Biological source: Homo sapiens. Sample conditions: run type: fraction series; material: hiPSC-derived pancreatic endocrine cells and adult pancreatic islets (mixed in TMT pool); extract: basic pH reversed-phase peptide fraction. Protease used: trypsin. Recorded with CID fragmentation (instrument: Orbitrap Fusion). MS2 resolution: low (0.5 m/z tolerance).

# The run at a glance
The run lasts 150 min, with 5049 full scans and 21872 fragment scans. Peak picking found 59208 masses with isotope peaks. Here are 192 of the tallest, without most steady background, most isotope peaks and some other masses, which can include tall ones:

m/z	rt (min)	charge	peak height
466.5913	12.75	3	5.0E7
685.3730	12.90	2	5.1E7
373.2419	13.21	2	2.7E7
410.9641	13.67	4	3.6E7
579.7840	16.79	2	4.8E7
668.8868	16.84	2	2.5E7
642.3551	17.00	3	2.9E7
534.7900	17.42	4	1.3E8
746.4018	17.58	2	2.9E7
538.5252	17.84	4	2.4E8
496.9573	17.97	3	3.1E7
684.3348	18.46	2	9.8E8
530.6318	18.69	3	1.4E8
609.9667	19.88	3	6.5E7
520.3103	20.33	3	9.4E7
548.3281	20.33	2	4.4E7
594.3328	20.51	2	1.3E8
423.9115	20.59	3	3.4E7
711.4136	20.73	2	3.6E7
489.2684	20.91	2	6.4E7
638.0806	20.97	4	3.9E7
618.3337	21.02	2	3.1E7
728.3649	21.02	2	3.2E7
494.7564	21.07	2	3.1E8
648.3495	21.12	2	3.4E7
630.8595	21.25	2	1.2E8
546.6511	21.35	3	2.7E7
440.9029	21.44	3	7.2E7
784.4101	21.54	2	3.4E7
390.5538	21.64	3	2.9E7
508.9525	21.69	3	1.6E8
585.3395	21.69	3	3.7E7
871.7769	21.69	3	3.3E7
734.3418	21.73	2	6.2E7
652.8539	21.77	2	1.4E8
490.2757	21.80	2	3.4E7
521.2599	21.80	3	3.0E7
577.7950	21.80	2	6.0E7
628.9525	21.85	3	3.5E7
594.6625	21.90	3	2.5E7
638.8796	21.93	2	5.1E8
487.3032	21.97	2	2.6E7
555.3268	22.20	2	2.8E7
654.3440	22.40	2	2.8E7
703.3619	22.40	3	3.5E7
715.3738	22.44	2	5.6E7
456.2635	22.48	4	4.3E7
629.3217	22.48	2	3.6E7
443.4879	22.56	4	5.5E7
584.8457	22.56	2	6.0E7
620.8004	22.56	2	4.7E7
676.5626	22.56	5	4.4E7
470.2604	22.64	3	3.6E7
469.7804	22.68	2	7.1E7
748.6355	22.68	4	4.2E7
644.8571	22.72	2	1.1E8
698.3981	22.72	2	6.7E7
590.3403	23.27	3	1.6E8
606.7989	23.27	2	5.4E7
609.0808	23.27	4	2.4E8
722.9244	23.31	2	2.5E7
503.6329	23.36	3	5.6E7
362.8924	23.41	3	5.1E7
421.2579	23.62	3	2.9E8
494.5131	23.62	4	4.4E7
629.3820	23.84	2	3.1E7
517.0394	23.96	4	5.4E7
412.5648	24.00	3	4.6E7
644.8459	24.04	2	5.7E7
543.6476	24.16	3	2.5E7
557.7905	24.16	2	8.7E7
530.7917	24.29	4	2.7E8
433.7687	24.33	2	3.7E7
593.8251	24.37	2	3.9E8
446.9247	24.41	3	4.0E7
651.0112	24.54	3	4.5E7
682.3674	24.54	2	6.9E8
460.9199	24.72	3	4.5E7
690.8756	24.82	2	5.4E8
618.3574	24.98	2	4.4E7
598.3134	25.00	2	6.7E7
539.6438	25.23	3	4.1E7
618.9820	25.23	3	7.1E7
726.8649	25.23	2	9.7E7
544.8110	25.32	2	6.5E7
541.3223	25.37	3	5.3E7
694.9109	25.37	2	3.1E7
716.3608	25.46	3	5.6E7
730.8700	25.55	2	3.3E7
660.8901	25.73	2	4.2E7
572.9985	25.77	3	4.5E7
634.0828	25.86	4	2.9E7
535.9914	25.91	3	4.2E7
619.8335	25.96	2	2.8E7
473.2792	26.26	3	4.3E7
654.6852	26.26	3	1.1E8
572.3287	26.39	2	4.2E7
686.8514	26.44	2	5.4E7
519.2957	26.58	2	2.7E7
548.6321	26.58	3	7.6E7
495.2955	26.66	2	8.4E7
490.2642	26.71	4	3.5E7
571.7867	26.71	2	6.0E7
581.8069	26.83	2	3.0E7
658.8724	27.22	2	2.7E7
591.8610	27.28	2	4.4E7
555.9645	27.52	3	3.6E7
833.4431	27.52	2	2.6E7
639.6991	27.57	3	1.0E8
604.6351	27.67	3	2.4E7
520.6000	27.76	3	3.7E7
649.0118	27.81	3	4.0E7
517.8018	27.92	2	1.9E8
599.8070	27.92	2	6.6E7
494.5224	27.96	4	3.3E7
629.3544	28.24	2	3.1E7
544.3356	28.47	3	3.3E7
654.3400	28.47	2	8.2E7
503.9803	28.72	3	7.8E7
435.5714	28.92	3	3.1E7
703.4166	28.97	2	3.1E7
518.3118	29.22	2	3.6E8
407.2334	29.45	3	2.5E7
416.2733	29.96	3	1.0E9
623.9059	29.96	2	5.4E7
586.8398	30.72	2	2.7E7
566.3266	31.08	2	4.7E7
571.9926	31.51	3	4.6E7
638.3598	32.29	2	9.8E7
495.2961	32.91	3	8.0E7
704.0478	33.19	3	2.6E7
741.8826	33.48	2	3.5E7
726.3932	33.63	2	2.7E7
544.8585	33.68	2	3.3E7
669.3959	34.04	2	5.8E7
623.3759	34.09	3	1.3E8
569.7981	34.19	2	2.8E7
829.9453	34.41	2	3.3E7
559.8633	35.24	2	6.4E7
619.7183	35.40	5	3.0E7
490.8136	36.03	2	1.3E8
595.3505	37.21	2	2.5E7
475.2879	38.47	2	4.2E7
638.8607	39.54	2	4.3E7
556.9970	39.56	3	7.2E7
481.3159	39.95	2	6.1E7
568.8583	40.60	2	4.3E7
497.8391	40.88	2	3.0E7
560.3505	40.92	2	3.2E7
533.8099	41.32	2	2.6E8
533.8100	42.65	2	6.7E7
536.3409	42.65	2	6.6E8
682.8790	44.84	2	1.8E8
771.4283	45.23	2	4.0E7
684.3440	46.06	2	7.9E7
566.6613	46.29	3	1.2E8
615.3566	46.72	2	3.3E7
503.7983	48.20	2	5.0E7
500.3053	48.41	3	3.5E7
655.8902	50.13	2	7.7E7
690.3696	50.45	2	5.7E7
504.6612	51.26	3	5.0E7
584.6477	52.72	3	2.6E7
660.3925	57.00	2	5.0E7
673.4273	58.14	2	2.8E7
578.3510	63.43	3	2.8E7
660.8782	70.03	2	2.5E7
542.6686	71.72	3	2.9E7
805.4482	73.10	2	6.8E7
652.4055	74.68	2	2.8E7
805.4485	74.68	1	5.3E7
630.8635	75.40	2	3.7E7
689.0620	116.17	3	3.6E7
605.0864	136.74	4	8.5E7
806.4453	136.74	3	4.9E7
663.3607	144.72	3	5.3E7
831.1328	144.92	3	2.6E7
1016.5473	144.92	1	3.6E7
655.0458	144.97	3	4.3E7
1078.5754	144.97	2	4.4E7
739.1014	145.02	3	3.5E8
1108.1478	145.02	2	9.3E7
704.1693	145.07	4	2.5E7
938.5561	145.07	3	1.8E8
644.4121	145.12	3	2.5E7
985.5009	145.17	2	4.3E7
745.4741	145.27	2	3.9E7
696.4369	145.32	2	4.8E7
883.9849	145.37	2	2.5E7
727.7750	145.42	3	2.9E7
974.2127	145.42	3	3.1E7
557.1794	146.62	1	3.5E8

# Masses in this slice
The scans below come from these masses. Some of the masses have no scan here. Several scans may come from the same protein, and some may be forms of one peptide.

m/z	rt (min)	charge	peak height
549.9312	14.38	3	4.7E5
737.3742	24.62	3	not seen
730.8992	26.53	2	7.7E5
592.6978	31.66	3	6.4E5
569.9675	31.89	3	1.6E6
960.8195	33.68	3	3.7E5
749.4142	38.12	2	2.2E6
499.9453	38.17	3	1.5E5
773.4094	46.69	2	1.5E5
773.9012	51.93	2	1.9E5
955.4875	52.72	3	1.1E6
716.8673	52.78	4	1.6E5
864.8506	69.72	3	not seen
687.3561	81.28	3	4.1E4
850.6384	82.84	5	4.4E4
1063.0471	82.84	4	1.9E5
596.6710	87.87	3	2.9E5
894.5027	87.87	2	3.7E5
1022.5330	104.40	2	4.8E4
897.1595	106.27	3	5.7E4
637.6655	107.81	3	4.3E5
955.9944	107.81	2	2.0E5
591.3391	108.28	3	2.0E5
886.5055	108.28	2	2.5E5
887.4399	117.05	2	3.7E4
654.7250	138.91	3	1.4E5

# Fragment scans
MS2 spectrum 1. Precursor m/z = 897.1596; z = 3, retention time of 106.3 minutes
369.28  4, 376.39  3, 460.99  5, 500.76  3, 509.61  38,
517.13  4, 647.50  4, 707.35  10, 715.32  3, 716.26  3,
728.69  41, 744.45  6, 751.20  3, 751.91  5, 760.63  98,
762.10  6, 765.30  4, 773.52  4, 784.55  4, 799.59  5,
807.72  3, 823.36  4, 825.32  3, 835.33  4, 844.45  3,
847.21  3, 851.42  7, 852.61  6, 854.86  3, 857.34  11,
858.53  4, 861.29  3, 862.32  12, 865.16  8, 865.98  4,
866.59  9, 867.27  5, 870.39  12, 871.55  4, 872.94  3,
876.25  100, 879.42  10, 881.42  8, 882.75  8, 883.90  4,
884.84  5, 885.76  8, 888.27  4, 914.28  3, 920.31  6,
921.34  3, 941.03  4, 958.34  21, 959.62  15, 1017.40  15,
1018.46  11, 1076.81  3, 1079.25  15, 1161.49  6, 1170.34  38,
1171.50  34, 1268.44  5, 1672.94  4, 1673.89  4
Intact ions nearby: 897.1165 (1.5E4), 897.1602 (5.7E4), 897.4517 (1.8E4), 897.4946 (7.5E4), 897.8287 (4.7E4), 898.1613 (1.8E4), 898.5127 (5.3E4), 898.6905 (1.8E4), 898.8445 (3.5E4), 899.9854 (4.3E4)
ID: (+229.16)-LSSLNLTPDPEM(+15.99)EPPPK(+229.16)PPR - very high, 99%
Source protein: [F-actin]-monooxygenase MICAL1 (MICAL1, Q8TDZ2)
Ions assigned:
509.61: y7^2
517.13: b3
751.20: y11-18^2
760.63: y11^2
823.36: y5
857.34: b6
858.53: b6 iso1
866.59: y13^2
876.25: b14-18^2
920.31: y6
921.34: y6 iso1
958.34: b7
1017.40: y7
1018.46: y7 iso1
1170.34: b9
1171.50: b9 iso1

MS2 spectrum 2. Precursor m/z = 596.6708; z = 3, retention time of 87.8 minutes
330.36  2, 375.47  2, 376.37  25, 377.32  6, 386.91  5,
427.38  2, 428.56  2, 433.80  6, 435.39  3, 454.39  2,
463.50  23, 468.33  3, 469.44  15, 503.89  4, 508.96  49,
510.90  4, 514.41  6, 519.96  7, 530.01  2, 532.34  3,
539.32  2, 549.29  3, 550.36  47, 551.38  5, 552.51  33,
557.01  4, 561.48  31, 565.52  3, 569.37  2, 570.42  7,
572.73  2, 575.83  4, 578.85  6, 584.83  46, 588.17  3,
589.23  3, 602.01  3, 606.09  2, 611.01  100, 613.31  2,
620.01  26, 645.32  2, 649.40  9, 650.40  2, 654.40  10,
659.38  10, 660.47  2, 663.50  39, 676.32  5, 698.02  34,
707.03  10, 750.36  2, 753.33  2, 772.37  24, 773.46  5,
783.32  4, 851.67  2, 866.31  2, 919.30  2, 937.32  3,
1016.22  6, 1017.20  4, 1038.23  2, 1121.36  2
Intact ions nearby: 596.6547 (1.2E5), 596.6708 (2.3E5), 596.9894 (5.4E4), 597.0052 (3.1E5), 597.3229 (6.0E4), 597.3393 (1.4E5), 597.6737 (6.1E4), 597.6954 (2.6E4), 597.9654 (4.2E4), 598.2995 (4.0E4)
ID: (+229.16)-NVYM(+15.99)LATTVSSK(+229.16) - very high, 99%
Source protein: Glucose 1,6-bisphosphate synthase (PGM2L1, Q6PCE3)
Ions assigned:
376.37: y1
377.32: y1 iso1
463.50: y2
469.44: b6^2
519.96: b7^2
532.34: y3-18
550.36: y3
551.38: y3 iso1
561.48: b8-18^2
570.42: b8^2
611.01: b9-18^2
620.01: b9^2
649.40: y4
650.40: y4 iso1
654.40: b10-18^2
663.50: b10^2
698.02: b11-18^2
707.03: b11^2
750.36: y5
753.33: b4
851.67: y6

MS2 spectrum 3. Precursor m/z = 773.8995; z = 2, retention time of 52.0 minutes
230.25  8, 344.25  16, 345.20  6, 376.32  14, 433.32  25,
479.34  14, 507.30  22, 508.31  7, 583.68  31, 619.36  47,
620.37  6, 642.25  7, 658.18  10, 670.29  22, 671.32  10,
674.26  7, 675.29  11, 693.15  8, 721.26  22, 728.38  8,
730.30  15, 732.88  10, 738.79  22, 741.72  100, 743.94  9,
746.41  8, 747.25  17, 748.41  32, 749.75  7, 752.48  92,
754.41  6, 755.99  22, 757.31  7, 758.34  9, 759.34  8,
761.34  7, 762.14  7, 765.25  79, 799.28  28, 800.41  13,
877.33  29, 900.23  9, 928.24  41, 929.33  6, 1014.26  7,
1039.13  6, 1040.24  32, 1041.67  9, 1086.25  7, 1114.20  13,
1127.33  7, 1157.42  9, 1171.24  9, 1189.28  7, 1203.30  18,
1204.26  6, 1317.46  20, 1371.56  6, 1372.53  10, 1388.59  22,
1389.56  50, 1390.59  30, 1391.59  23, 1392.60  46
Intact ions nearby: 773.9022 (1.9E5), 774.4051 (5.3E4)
ID: (+229.16)-NYYEQ(+0.98)WGK(+229.16) - very high, 98%
Source protein: Heterogeneous nuclear ribonucleoproteins A2/B1 (HNRNPA2B1, P22626)
Ions assigned:
344.25: b1
376.32: y1
433.32: y2
479.34: a2
507.30: b2
508.31: b2 iso1
619.36: y3
620.37: y3 iso1
642.25: a3
670.29: b3
671.32: b3 iso1
748.41: y4
765.25: precursor-18^2
799.28: b4
800.41: b4 iso1
877.33: y5
928.24: b5
929.33: b5 iso1
1040.24: y6
1114.20: b6
1171.24: b7
1203.30: y7
1204.26: y7 iso1

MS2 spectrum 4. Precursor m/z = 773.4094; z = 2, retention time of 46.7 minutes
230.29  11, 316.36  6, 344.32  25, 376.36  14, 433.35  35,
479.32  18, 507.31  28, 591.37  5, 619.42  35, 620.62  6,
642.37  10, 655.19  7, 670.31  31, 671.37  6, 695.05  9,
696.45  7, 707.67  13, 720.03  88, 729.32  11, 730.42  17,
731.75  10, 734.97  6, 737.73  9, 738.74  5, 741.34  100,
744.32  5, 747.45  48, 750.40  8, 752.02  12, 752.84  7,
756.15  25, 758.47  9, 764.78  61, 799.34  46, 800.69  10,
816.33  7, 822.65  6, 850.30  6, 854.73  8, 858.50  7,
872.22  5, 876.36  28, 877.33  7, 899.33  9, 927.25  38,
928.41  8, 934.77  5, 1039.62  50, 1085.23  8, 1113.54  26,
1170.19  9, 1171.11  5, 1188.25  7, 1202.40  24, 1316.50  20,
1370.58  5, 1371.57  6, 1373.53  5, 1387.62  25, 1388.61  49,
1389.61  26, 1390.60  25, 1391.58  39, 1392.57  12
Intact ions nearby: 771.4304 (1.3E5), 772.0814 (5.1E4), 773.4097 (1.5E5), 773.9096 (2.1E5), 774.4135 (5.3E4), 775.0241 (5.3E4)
Relative to scan 3, the neutral mass is about 0.98 Da lighter. The peaks in common include scan 3's b1, b2, b3, b4, y1, y2 and y3.
ID: (+229.16)-NYYEQWGK(+229.16) - very high, 99%
Source protein: Heterogeneous nuclear ribonucleoproteins A2/B1 (HNRNPA2B1, P22626)
Ions assigned:
316.36: a1
344.32: b1
376.36: y1
433.35: y2
479.32: a2
507.31: b2
619.42: y3
642.37: a3
670.31: b3
671.37: b3 iso1
730.42: y4-17
747.45: y4
764.78: precursor-18^2
799.34: b4
858.50: y5-18
876.36: y5
877.33: y5 iso1
927.25: b5
928.41: b5 iso1
1039.62: y6
1113.54: b6
1202.40: y7

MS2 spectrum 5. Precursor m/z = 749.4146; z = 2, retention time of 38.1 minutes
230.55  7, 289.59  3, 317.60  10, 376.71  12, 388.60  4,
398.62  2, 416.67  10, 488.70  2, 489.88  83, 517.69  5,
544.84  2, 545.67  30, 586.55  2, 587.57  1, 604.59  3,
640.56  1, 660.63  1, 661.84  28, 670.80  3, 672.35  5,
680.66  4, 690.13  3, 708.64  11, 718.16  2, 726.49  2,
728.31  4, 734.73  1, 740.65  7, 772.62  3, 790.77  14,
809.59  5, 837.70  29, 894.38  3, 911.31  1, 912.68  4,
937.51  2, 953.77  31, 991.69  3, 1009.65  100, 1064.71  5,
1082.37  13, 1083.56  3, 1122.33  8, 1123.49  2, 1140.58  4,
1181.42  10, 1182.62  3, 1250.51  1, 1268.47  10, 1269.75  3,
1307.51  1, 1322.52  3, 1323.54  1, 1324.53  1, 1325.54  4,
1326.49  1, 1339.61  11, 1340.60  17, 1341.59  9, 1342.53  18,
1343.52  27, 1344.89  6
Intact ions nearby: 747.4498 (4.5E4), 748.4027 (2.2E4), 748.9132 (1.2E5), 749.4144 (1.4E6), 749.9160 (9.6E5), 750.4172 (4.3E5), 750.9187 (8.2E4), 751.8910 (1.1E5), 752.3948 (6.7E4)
ID: (+229.16)-SVEYEGDLK(+229.16) - very high, 99%
Source protein: TP53-binding protein 1 (TP53BP1, Q12888)
Ions assigned:
289.59: a1
317.60: b1
376.71: y1
388.60: a2
416.67: b2
517.69: a3
545.67: b3
604.59: y3
661.84: y4
680.66: a4
708.64: b4
740.65: precursor-18^2
772.62: y5-18
790.77: y5
809.59: a5
837.70: b5
953.77: y6
991.69: b7-18
1009.65: b7
1064.71: y7-18

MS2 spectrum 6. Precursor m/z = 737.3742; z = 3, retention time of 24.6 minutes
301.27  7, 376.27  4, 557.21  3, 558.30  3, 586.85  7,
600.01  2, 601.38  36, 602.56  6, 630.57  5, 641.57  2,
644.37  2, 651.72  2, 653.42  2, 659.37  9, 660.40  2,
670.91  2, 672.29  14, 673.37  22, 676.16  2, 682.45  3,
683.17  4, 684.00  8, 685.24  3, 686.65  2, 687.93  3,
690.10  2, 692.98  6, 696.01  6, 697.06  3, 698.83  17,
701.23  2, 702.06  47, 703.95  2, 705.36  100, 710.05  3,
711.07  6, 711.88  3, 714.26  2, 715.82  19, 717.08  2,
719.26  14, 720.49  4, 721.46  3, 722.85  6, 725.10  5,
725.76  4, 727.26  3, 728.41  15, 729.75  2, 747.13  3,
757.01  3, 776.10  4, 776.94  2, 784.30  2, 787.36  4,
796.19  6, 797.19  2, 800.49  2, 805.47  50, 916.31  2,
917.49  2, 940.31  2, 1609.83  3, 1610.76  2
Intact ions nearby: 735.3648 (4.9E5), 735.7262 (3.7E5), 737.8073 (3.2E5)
ID: (+229.16)-SPGSTPTT(+79.97)PTSSQAPQK(+229.16) - low, 60%; alternatively (+229.16)-SPGSTPT(+79.97)TPTSSQAPQK(+229.16) - very low, 15%
Positional isomers that this scan does not fully resolve.
Source protein: Nuclear pore complex protein Nup214 (NUP214, P35658), if the peptide is right
Ions assigned (best match):
301.27: y3^2
376.27: y1
558.30: b4
586.85: y9^2
601.38: y3
602.56: y3 iso1
653.42: b11-18^2
659.37: b5
660.40: b5 iso1
672.29: y4
719.26: y11-18^2 or y11-17^2
800.49: y5
805.47: b14^2
1609.83: b14
1610.76: b14 iso1

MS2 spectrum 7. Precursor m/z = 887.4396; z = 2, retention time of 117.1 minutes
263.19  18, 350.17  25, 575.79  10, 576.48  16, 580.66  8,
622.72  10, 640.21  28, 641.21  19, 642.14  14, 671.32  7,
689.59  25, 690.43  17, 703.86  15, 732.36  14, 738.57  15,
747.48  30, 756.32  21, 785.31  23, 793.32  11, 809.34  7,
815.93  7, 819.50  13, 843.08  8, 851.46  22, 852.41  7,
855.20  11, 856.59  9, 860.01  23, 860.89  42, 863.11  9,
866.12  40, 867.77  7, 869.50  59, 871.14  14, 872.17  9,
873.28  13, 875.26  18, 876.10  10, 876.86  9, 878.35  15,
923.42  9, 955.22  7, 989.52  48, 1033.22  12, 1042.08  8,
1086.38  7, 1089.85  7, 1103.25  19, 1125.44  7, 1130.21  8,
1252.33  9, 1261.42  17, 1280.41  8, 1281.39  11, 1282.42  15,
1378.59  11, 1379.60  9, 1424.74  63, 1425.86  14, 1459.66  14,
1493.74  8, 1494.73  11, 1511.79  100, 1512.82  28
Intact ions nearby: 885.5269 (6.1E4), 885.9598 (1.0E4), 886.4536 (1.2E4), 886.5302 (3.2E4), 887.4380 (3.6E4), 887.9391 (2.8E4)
ID: (+229.16)-C(+57.02)LTQSGINGTYSPF - very high, 99%
Source protein: Grancalcin (GCA, P28676)
Ions assigned:
263.19: y2
350.17: y3
576.48: a3
671.32: y6
732.36: b4
785.31: y7
819.50: b5
878.35: precursor-18^2
989.52: b7
1424.74: b11
1425.86: b11 iso1
1493.74: b12-18
1494.73: b12-17
1511.79: b12
1512.82: b12 iso1

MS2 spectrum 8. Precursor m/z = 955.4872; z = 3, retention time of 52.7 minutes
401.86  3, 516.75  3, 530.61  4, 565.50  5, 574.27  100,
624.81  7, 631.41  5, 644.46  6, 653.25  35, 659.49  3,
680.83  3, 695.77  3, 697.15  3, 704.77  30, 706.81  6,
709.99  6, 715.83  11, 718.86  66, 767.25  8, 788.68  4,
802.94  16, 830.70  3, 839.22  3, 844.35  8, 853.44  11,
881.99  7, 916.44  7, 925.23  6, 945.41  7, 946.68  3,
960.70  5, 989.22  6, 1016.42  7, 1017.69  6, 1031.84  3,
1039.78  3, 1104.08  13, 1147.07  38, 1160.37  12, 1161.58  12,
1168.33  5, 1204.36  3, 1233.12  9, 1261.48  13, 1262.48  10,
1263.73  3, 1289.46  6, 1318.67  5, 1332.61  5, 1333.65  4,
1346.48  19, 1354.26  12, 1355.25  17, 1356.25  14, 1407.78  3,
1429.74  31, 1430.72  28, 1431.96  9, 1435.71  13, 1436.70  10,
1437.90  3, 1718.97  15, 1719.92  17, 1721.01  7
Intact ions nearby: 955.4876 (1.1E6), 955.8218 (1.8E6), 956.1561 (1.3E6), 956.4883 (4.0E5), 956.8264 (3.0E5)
ID: (+229.16)-NNDK(+229.16)TDTGMPATGSAGTQEELLR - very high, 99%
Source protein: [F-actin]-monooxygenase MICAL1 (MICAL1, Q8TDZ2)
Ions assigned:
574.27: b6^2
631.41: y12^2
653.25: b8^2
659.49: y5
715.83: y14^2
718.86: b9^2
925.23: b14^2
945.41: y8
960.70: b15^2
989.22: b16^2
1016.42: y9
1039.78: b17^2
1147.07: y20^2
1160.37: y11
1168.33: b19^2
1204.36: y21^2
1261.48: y22^2 or y12
1289.46: b21^2
1332.61: y13
1333.65: y13 iso1
1429.74: y14
1430.72: y14 iso1
1435.71: b9
1436.70: b9 iso1
1718.97: y17
1719.92: y17 iso1

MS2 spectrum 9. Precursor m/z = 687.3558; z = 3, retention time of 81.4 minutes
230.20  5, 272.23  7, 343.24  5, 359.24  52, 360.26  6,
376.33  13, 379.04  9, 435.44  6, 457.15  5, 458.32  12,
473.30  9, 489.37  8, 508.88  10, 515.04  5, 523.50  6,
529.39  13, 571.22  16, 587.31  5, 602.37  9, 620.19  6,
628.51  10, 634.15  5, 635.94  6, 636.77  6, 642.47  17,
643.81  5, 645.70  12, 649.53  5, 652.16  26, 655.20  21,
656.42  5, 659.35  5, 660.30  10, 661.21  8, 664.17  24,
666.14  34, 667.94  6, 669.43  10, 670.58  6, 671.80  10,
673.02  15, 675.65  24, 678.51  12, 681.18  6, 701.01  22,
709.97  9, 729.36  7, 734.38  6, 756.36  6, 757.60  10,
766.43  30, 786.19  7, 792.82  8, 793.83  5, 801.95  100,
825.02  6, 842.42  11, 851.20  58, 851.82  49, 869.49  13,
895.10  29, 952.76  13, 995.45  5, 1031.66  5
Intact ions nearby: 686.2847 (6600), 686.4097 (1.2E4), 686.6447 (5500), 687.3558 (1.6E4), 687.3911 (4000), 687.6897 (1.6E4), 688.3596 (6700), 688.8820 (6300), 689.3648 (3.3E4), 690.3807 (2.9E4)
ID: (+229.16)-TPQEAIM(+15.99)DGTEIAVSPR - high, 90%
Source protein: E3 ubiquitin-protein ligase RING1 (RING1, Q06587)
Ions assigned:
272.23: y2
359.24: y3
360.26: y3 iso1
458.32: y4
529.39: y5
587.31: y11-18^2
642.47: y6
645.70: b10^2
701.01: b11-18^2
709.97: b11^2
756.36: b5
757.60: b12-18^2
766.43: b12^2
801.95: b13^2
842.42: b14-18^2
851.20: b14^2
869.49: b6
895.10: b15^2

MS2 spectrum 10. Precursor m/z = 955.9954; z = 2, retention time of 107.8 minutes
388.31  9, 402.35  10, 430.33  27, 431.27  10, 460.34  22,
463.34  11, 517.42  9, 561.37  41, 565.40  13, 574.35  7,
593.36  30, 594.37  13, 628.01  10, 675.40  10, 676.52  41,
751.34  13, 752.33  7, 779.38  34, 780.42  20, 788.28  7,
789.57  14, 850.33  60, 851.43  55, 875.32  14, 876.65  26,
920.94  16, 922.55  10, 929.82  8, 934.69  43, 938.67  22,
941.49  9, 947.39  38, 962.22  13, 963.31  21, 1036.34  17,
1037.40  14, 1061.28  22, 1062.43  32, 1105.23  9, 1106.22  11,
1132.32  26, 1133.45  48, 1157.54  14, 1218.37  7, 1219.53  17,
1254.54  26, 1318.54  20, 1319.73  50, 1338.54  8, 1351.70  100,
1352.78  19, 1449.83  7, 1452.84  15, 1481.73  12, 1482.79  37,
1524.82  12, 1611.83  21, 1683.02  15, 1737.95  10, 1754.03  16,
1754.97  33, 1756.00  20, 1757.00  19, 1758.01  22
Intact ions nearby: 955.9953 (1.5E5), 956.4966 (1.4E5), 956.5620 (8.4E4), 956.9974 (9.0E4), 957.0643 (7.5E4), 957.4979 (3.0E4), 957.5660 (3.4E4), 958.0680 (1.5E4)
ID: (+229.16)-AEYWAVSSLTGENVR - very high, 99%
Source protein: Ras-related protein Rab-34 (RAB34, Q9BZG1)
Ions assigned:
388.31: y3
402.35: a2
430.33: b2
431.27: b2 iso1
517.42: y4
565.40: a3
574.35: y5
593.36: b3
594.37: b3 iso1
675.40: y6
751.34: a4
779.38: b4
780.42: b4 iso1
788.28: y7
850.33: b5
875.32: y8
947.39: precursor-18^2
962.22: y9
1036.34: b7
1037.40: b7 iso1
1061.28: y10
1132.32: y11
1218.37: b9-18
1318.54: y12
1319.73: b10-18
1481.73: y13

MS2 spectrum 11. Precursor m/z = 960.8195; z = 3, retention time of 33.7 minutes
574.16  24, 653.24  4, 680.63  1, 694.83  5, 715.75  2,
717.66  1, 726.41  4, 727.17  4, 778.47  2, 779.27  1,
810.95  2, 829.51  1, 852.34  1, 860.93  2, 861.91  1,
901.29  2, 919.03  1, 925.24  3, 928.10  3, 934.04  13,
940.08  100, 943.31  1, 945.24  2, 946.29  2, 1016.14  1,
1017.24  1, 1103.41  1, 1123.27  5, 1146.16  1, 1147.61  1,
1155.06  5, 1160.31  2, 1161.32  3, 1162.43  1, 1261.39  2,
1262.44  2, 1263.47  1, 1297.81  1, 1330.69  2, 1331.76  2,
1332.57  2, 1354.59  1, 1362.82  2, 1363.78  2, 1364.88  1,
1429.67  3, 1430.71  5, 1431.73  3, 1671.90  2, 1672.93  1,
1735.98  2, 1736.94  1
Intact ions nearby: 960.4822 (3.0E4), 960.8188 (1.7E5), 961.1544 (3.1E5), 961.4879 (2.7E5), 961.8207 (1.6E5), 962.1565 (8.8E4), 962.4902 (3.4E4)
Relative to scan 8, this peptide measures about 16.00 Da heavier. Shared peaks include scan 8's b6^2, y11, y14 and y14^2. Shifted by that mass, divided by the ion's charge: scan 8's b9^2 to 726.41, y20^2 to 1155.06.
ID: (+229.16)-NNDK(+229.16)TDTGM(+15.99)PATGSAGTQEELLR - very high, 99%
Source protein: [F-actin]-monooxygenase MICAL1 (MICAL1, Q8TDZ2)
Ions assigned:
574.16: b6^2
715.75: y14^2
726.41: b9^2
925.24: y18^2
1155.06: y20^2
1160.31: y11
1429.67: y14

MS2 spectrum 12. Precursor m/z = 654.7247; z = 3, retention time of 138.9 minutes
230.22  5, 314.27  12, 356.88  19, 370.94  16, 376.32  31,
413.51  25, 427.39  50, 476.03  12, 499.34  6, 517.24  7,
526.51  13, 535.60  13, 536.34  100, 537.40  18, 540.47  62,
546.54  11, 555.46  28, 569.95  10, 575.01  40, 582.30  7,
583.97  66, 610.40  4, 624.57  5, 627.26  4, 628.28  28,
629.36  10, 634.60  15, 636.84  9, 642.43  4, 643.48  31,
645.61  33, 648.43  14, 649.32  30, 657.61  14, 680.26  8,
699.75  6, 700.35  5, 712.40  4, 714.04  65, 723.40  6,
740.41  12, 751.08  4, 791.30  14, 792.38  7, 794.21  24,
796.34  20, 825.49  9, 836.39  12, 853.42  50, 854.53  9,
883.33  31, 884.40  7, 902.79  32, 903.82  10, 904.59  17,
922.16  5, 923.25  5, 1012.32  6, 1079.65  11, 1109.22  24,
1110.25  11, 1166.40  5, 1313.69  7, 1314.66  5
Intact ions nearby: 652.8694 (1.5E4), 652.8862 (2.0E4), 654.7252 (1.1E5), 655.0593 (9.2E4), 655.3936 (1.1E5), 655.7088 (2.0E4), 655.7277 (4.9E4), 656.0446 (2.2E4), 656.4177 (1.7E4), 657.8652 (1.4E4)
ID: (+229.16)-RLQLLPESFIC(+57.02)K(+229.16) - very high, 99%
Source protein: F-box only protein 7 (FBXO7, Q9Y3I1)
Ions assigned:
314.27: b3^2
370.94: b4^2
376.32: y1
427.39: b5^2
476.03: b6^2
499.34: b2
536.34: y2
537.40: y2 iso1
540.47: b7^2
555.46: y7^2
575.01: b8-18^2
583.97: b8^2
610.40: b3-17
627.26: b3
648.43: b9-18^2
649.32: y3
657.61: b9^2
712.40: a4
714.04: b10^2
740.41: b4
794.21: b11^2
796.34: y4
825.49: a5
836.39: b5-17
853.42: b5
854.53: b5 iso1
883.33: y5
884.40: y5 iso1
1012.32: y6
1079.65: b7
1313.69: b9
1314.66: b9 iso1

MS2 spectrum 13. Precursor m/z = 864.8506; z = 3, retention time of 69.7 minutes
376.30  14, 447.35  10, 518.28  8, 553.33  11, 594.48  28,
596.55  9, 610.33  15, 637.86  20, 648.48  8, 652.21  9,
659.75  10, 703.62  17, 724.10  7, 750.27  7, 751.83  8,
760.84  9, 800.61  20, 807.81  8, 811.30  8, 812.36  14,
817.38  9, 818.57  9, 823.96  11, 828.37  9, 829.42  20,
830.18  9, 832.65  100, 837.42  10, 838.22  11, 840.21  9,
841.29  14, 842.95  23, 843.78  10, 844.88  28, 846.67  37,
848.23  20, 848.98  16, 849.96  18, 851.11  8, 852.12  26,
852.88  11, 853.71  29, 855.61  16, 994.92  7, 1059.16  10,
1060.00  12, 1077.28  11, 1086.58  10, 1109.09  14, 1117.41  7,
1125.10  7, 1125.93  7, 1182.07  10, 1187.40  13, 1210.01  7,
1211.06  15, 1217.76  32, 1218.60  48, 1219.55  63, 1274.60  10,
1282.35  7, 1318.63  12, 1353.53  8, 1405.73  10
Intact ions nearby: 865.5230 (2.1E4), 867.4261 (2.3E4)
ID: (+229.16)-IK(+229.16)EENFVSPK(+229.16)EEVK(+229.16) - very high, 99%
Source protein: Insulin-like growth factor 2 mRNA-binding protein 3 (IGF2BP3, O00425)
Ions assigned:
376.30: y1
594.48: y6^2
610.33: b6^2
637.86: y7^2
659.75: b7^2
703.62: b8^2
760.84: y9^2
812.36: b3-17
829.42: b3
994.92: b11^2
1060.00: b12^2
1109.09: b13^2
1187.40: y6
1219.55: b6
1274.60: y7
1318.63: b7
1405.73: b8

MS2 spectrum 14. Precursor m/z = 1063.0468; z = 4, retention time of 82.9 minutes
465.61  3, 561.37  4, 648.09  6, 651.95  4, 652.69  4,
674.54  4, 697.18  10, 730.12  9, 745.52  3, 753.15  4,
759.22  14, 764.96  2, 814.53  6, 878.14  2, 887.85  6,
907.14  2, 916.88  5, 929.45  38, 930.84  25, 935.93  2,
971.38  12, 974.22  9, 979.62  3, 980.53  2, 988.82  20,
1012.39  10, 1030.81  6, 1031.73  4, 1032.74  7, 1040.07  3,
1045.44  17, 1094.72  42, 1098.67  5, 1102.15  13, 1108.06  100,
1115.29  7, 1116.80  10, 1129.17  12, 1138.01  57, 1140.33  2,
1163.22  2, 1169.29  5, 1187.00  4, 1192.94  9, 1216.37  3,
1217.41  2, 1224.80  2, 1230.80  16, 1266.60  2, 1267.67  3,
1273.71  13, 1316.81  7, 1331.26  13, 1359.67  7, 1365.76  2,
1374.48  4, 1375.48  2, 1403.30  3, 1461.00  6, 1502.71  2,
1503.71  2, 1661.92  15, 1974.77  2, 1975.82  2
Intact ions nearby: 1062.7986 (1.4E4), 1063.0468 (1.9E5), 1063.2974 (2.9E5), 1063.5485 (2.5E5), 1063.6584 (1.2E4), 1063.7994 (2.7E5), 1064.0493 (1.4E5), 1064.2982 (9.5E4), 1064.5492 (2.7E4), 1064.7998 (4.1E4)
ID: (+229.16)-K(+229.16)SATVK(+229.16)PGAVGAGEFVSPC(+57.02)ESGDNTGEPSALEEQR - very high, 99%
Source protein: TP53-binding protein 1 (TP53BP1, Q12888)
Ions assigned:
561.37: y4
651.95: b6^2
759.22: b17^3
878.14: b12^2
929.45: y8
930.84: y17-18^2
971.38: b14^2
974.22: b23^3
979.62: y18-18^2
988.82: y18^2
1102.15: y30^3 or b27-17^3
1108.06: b27^3
1138.01: b17^2
1192.94: b30^3 or y33^3
1230.80: b31^3
1273.71: b32^3
1374.48: b21^2
1502.71: y14
1503.71: y14 iso1
1975.82: y18

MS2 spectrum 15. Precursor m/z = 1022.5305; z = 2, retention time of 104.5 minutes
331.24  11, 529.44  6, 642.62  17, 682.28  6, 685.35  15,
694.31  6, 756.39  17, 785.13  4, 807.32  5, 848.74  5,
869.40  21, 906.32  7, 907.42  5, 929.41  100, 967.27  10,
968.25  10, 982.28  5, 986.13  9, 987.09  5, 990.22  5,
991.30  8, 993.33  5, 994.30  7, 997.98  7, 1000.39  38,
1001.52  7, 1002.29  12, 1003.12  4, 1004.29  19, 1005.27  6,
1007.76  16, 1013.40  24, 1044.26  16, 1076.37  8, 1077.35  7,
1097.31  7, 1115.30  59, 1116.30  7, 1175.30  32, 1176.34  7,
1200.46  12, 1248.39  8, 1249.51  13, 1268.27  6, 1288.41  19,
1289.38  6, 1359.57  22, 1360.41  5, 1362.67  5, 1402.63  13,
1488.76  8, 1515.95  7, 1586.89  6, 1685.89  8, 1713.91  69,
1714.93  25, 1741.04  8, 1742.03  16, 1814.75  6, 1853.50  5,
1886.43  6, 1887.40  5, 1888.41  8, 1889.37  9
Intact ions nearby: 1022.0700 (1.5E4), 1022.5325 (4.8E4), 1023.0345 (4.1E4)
Relative to scan 9, the neutral mass is about 16.00 Da lighter. Shared peaks include scan 9's b5, b6 and y5.
ID: (+229.16)-TPQEAIMDGTEIAVSPR - very high, 99%
Source protein: E3 ubiquitin-protein ligase RING1 (RING1, Q06587)
Ions assigned:
331.24: b1
529.44: y5
685.35: b4
756.39: b5
869.40: b6
929.41: y9
982.28: b7-18
1000.39: b7
1001.52: b7 iso1
1013.40: precursor-18^2
1044.26: y10
1097.31: b8-18
1115.30: b8
1116.30: b8 iso1
1175.30: y11
1176.34: y11 iso1
1288.41: y12
1289.38: y12 iso1
1359.57: y13
1360.41: y13 iso1
1402.63: b11
1488.76: y14
1586.89: b13
1685.89: b14
1713.91: y16
1714.93: y16 iso1

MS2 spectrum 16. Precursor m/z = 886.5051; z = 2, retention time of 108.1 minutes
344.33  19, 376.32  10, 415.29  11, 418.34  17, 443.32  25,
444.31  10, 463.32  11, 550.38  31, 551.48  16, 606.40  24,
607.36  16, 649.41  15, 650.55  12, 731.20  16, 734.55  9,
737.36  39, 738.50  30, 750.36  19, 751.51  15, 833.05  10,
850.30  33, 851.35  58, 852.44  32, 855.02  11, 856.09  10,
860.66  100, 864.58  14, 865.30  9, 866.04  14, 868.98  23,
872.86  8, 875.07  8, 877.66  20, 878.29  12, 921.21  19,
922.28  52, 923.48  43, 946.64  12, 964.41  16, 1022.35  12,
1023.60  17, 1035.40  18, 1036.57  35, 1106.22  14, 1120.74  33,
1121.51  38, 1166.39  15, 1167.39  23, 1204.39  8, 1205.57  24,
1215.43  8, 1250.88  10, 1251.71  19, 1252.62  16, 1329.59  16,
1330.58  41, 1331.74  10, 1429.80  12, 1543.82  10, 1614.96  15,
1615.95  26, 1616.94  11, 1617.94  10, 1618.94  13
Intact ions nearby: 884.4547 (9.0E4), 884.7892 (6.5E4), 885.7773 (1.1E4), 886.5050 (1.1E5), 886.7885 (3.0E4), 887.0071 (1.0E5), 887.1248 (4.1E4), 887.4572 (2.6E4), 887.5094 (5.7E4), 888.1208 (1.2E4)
Compared with scan 2, the neutral mass is about 15.99 Da lighter. Shared peaks include that scan's y1, y2, y3, y4, y5 and y6. Moved by the same mass: scan 2's b4 to 737.36.
ID: (+229.16)-NVYMLATTVSSK(+229.16) - very high, 99%
Source protein: Glucose 1,6-bisphosphate synthase (PGM2L1, Q6PCE3)
Ions assigned:
344.33: b1
376.32: y1
415.29: a2
443.32: b2
444.31: b2 iso1
463.32: y2
550.38: y3
606.40: b3
649.41: y4
737.36: b4
750.36: y5
850.30: b5
851.35: y6
852.44: y6 iso1
877.66: precursor-18^2
922.28: y7
1022.35: b7
1035.40: y8
1166.39: y9
1204.39: b9-18
1205.57: b9-17
1329.59: y10

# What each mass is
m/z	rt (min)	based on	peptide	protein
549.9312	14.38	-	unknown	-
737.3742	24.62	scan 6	(+229.16)-SPGSTPTT(+79.97)PTSSQAPQK(+229.16) (uncertain)	NUP214, if the peptide is right
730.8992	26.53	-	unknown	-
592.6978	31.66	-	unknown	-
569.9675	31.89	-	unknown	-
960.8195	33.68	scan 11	(+229.16)-NNDK(+229.16)TDTGM(+15.99)PATGSAGTQEELLR	MICAL1
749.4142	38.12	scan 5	(+229.16)-SVEYEGDLK(+229.16)	TP53BP1
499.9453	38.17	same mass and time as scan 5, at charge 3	(+229.16)-SVEYEGDLK(+229.16)	TP53BP1
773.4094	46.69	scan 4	(+229.16)-NYYEQWGK(+229.16)	HNRNPA2B1
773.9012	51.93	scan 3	(+229.16)-NYYEQ(+0.98)WGK(+229.16)	HNRNPA2B1
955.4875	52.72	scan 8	(+229.16)-NNDK(+229.16)TDTGMPATGSAGTQEELLR	MICAL1
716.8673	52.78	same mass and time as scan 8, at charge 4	(+229.16)-NNDK(+229.16)TDTGMPATGSAGTQEELLR	MICAL1
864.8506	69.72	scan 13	(+229.16)-IK(+229.16)EENFVSPK(+229.16)EEVK(+229.16)	IGF2BP3
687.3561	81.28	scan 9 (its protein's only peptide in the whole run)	(+229.16)-TPQEAIM(+15.99)DGTEIAVSPR	RING1 (rests on one peptide)
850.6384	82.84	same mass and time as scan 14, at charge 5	(+229.16)-K(+229.16)SATVK(+229.16)PGAVGAGEFVSPC(+57.02)ESGDNTGEPSALEEQR	TP53BP1
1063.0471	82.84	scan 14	(+229.16)-K(+229.16)SATVK(+229.16)PGAVGAGEFVSPC(+57.02)ESGDNTGEPSALEEQR	TP53BP1
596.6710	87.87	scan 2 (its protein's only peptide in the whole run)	(+229.16)-NVYM(+15.99)LATTVSSK(+229.16)	PGM2L1 (rests on one peptide)
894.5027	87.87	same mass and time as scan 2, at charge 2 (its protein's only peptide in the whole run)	(+229.16)-NVYM(+15.99)LATTVSSK(+229.16)	PGM2L1 (rests on one peptide)
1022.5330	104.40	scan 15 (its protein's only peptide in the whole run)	(+229.16)-TPQEAIMDGTEIAVSPR	RING1 (rests on one peptide)
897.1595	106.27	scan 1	(+229.16)-LSSLNLTPDPEM(+15.99)EPPPK(+229.16)PPR	MICAL1
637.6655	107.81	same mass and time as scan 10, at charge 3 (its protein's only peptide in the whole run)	(+229.16)-AEYWAVSSLTGENVR	RAB34 (rests on one peptide)
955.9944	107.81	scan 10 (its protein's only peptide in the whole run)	(+229.16)-AEYWAVSSLTGENVR	RAB34 (rests on one peptide)
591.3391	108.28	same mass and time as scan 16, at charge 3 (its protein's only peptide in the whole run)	(+229.16)-NVYMLATTVSSK(+229.16)	PGM2L1 (rests on one peptide)
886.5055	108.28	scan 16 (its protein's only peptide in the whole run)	(+229.16)-NVYMLATTVSSK(+229.16)	PGM2L1 (rests on one peptide)
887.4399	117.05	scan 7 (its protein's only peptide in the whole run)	(+229.16)-C(+57.02)LTQSGINGTYSPF	GCA (rests on one peptide)
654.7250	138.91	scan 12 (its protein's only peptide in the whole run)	(+229.16)-RLQLLPESFIC(+57.02)K(+229.16)	FBXO7 (rests on one peptide)

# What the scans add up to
- Scans 1, 8 and 11: 2 peptides of [F-actin]-monooxygenase MICAL1 (MICAL1, Q8TDZ2). These scans cover residues 494-516 and 816-835 of its 1067 residues.
- Scans 5 and 14: 2 peptides of TP53-binding protein 1 (TP53BP1, Q12888). These scans cover residues 809-817 and 1685-1719 of its 1972 residues.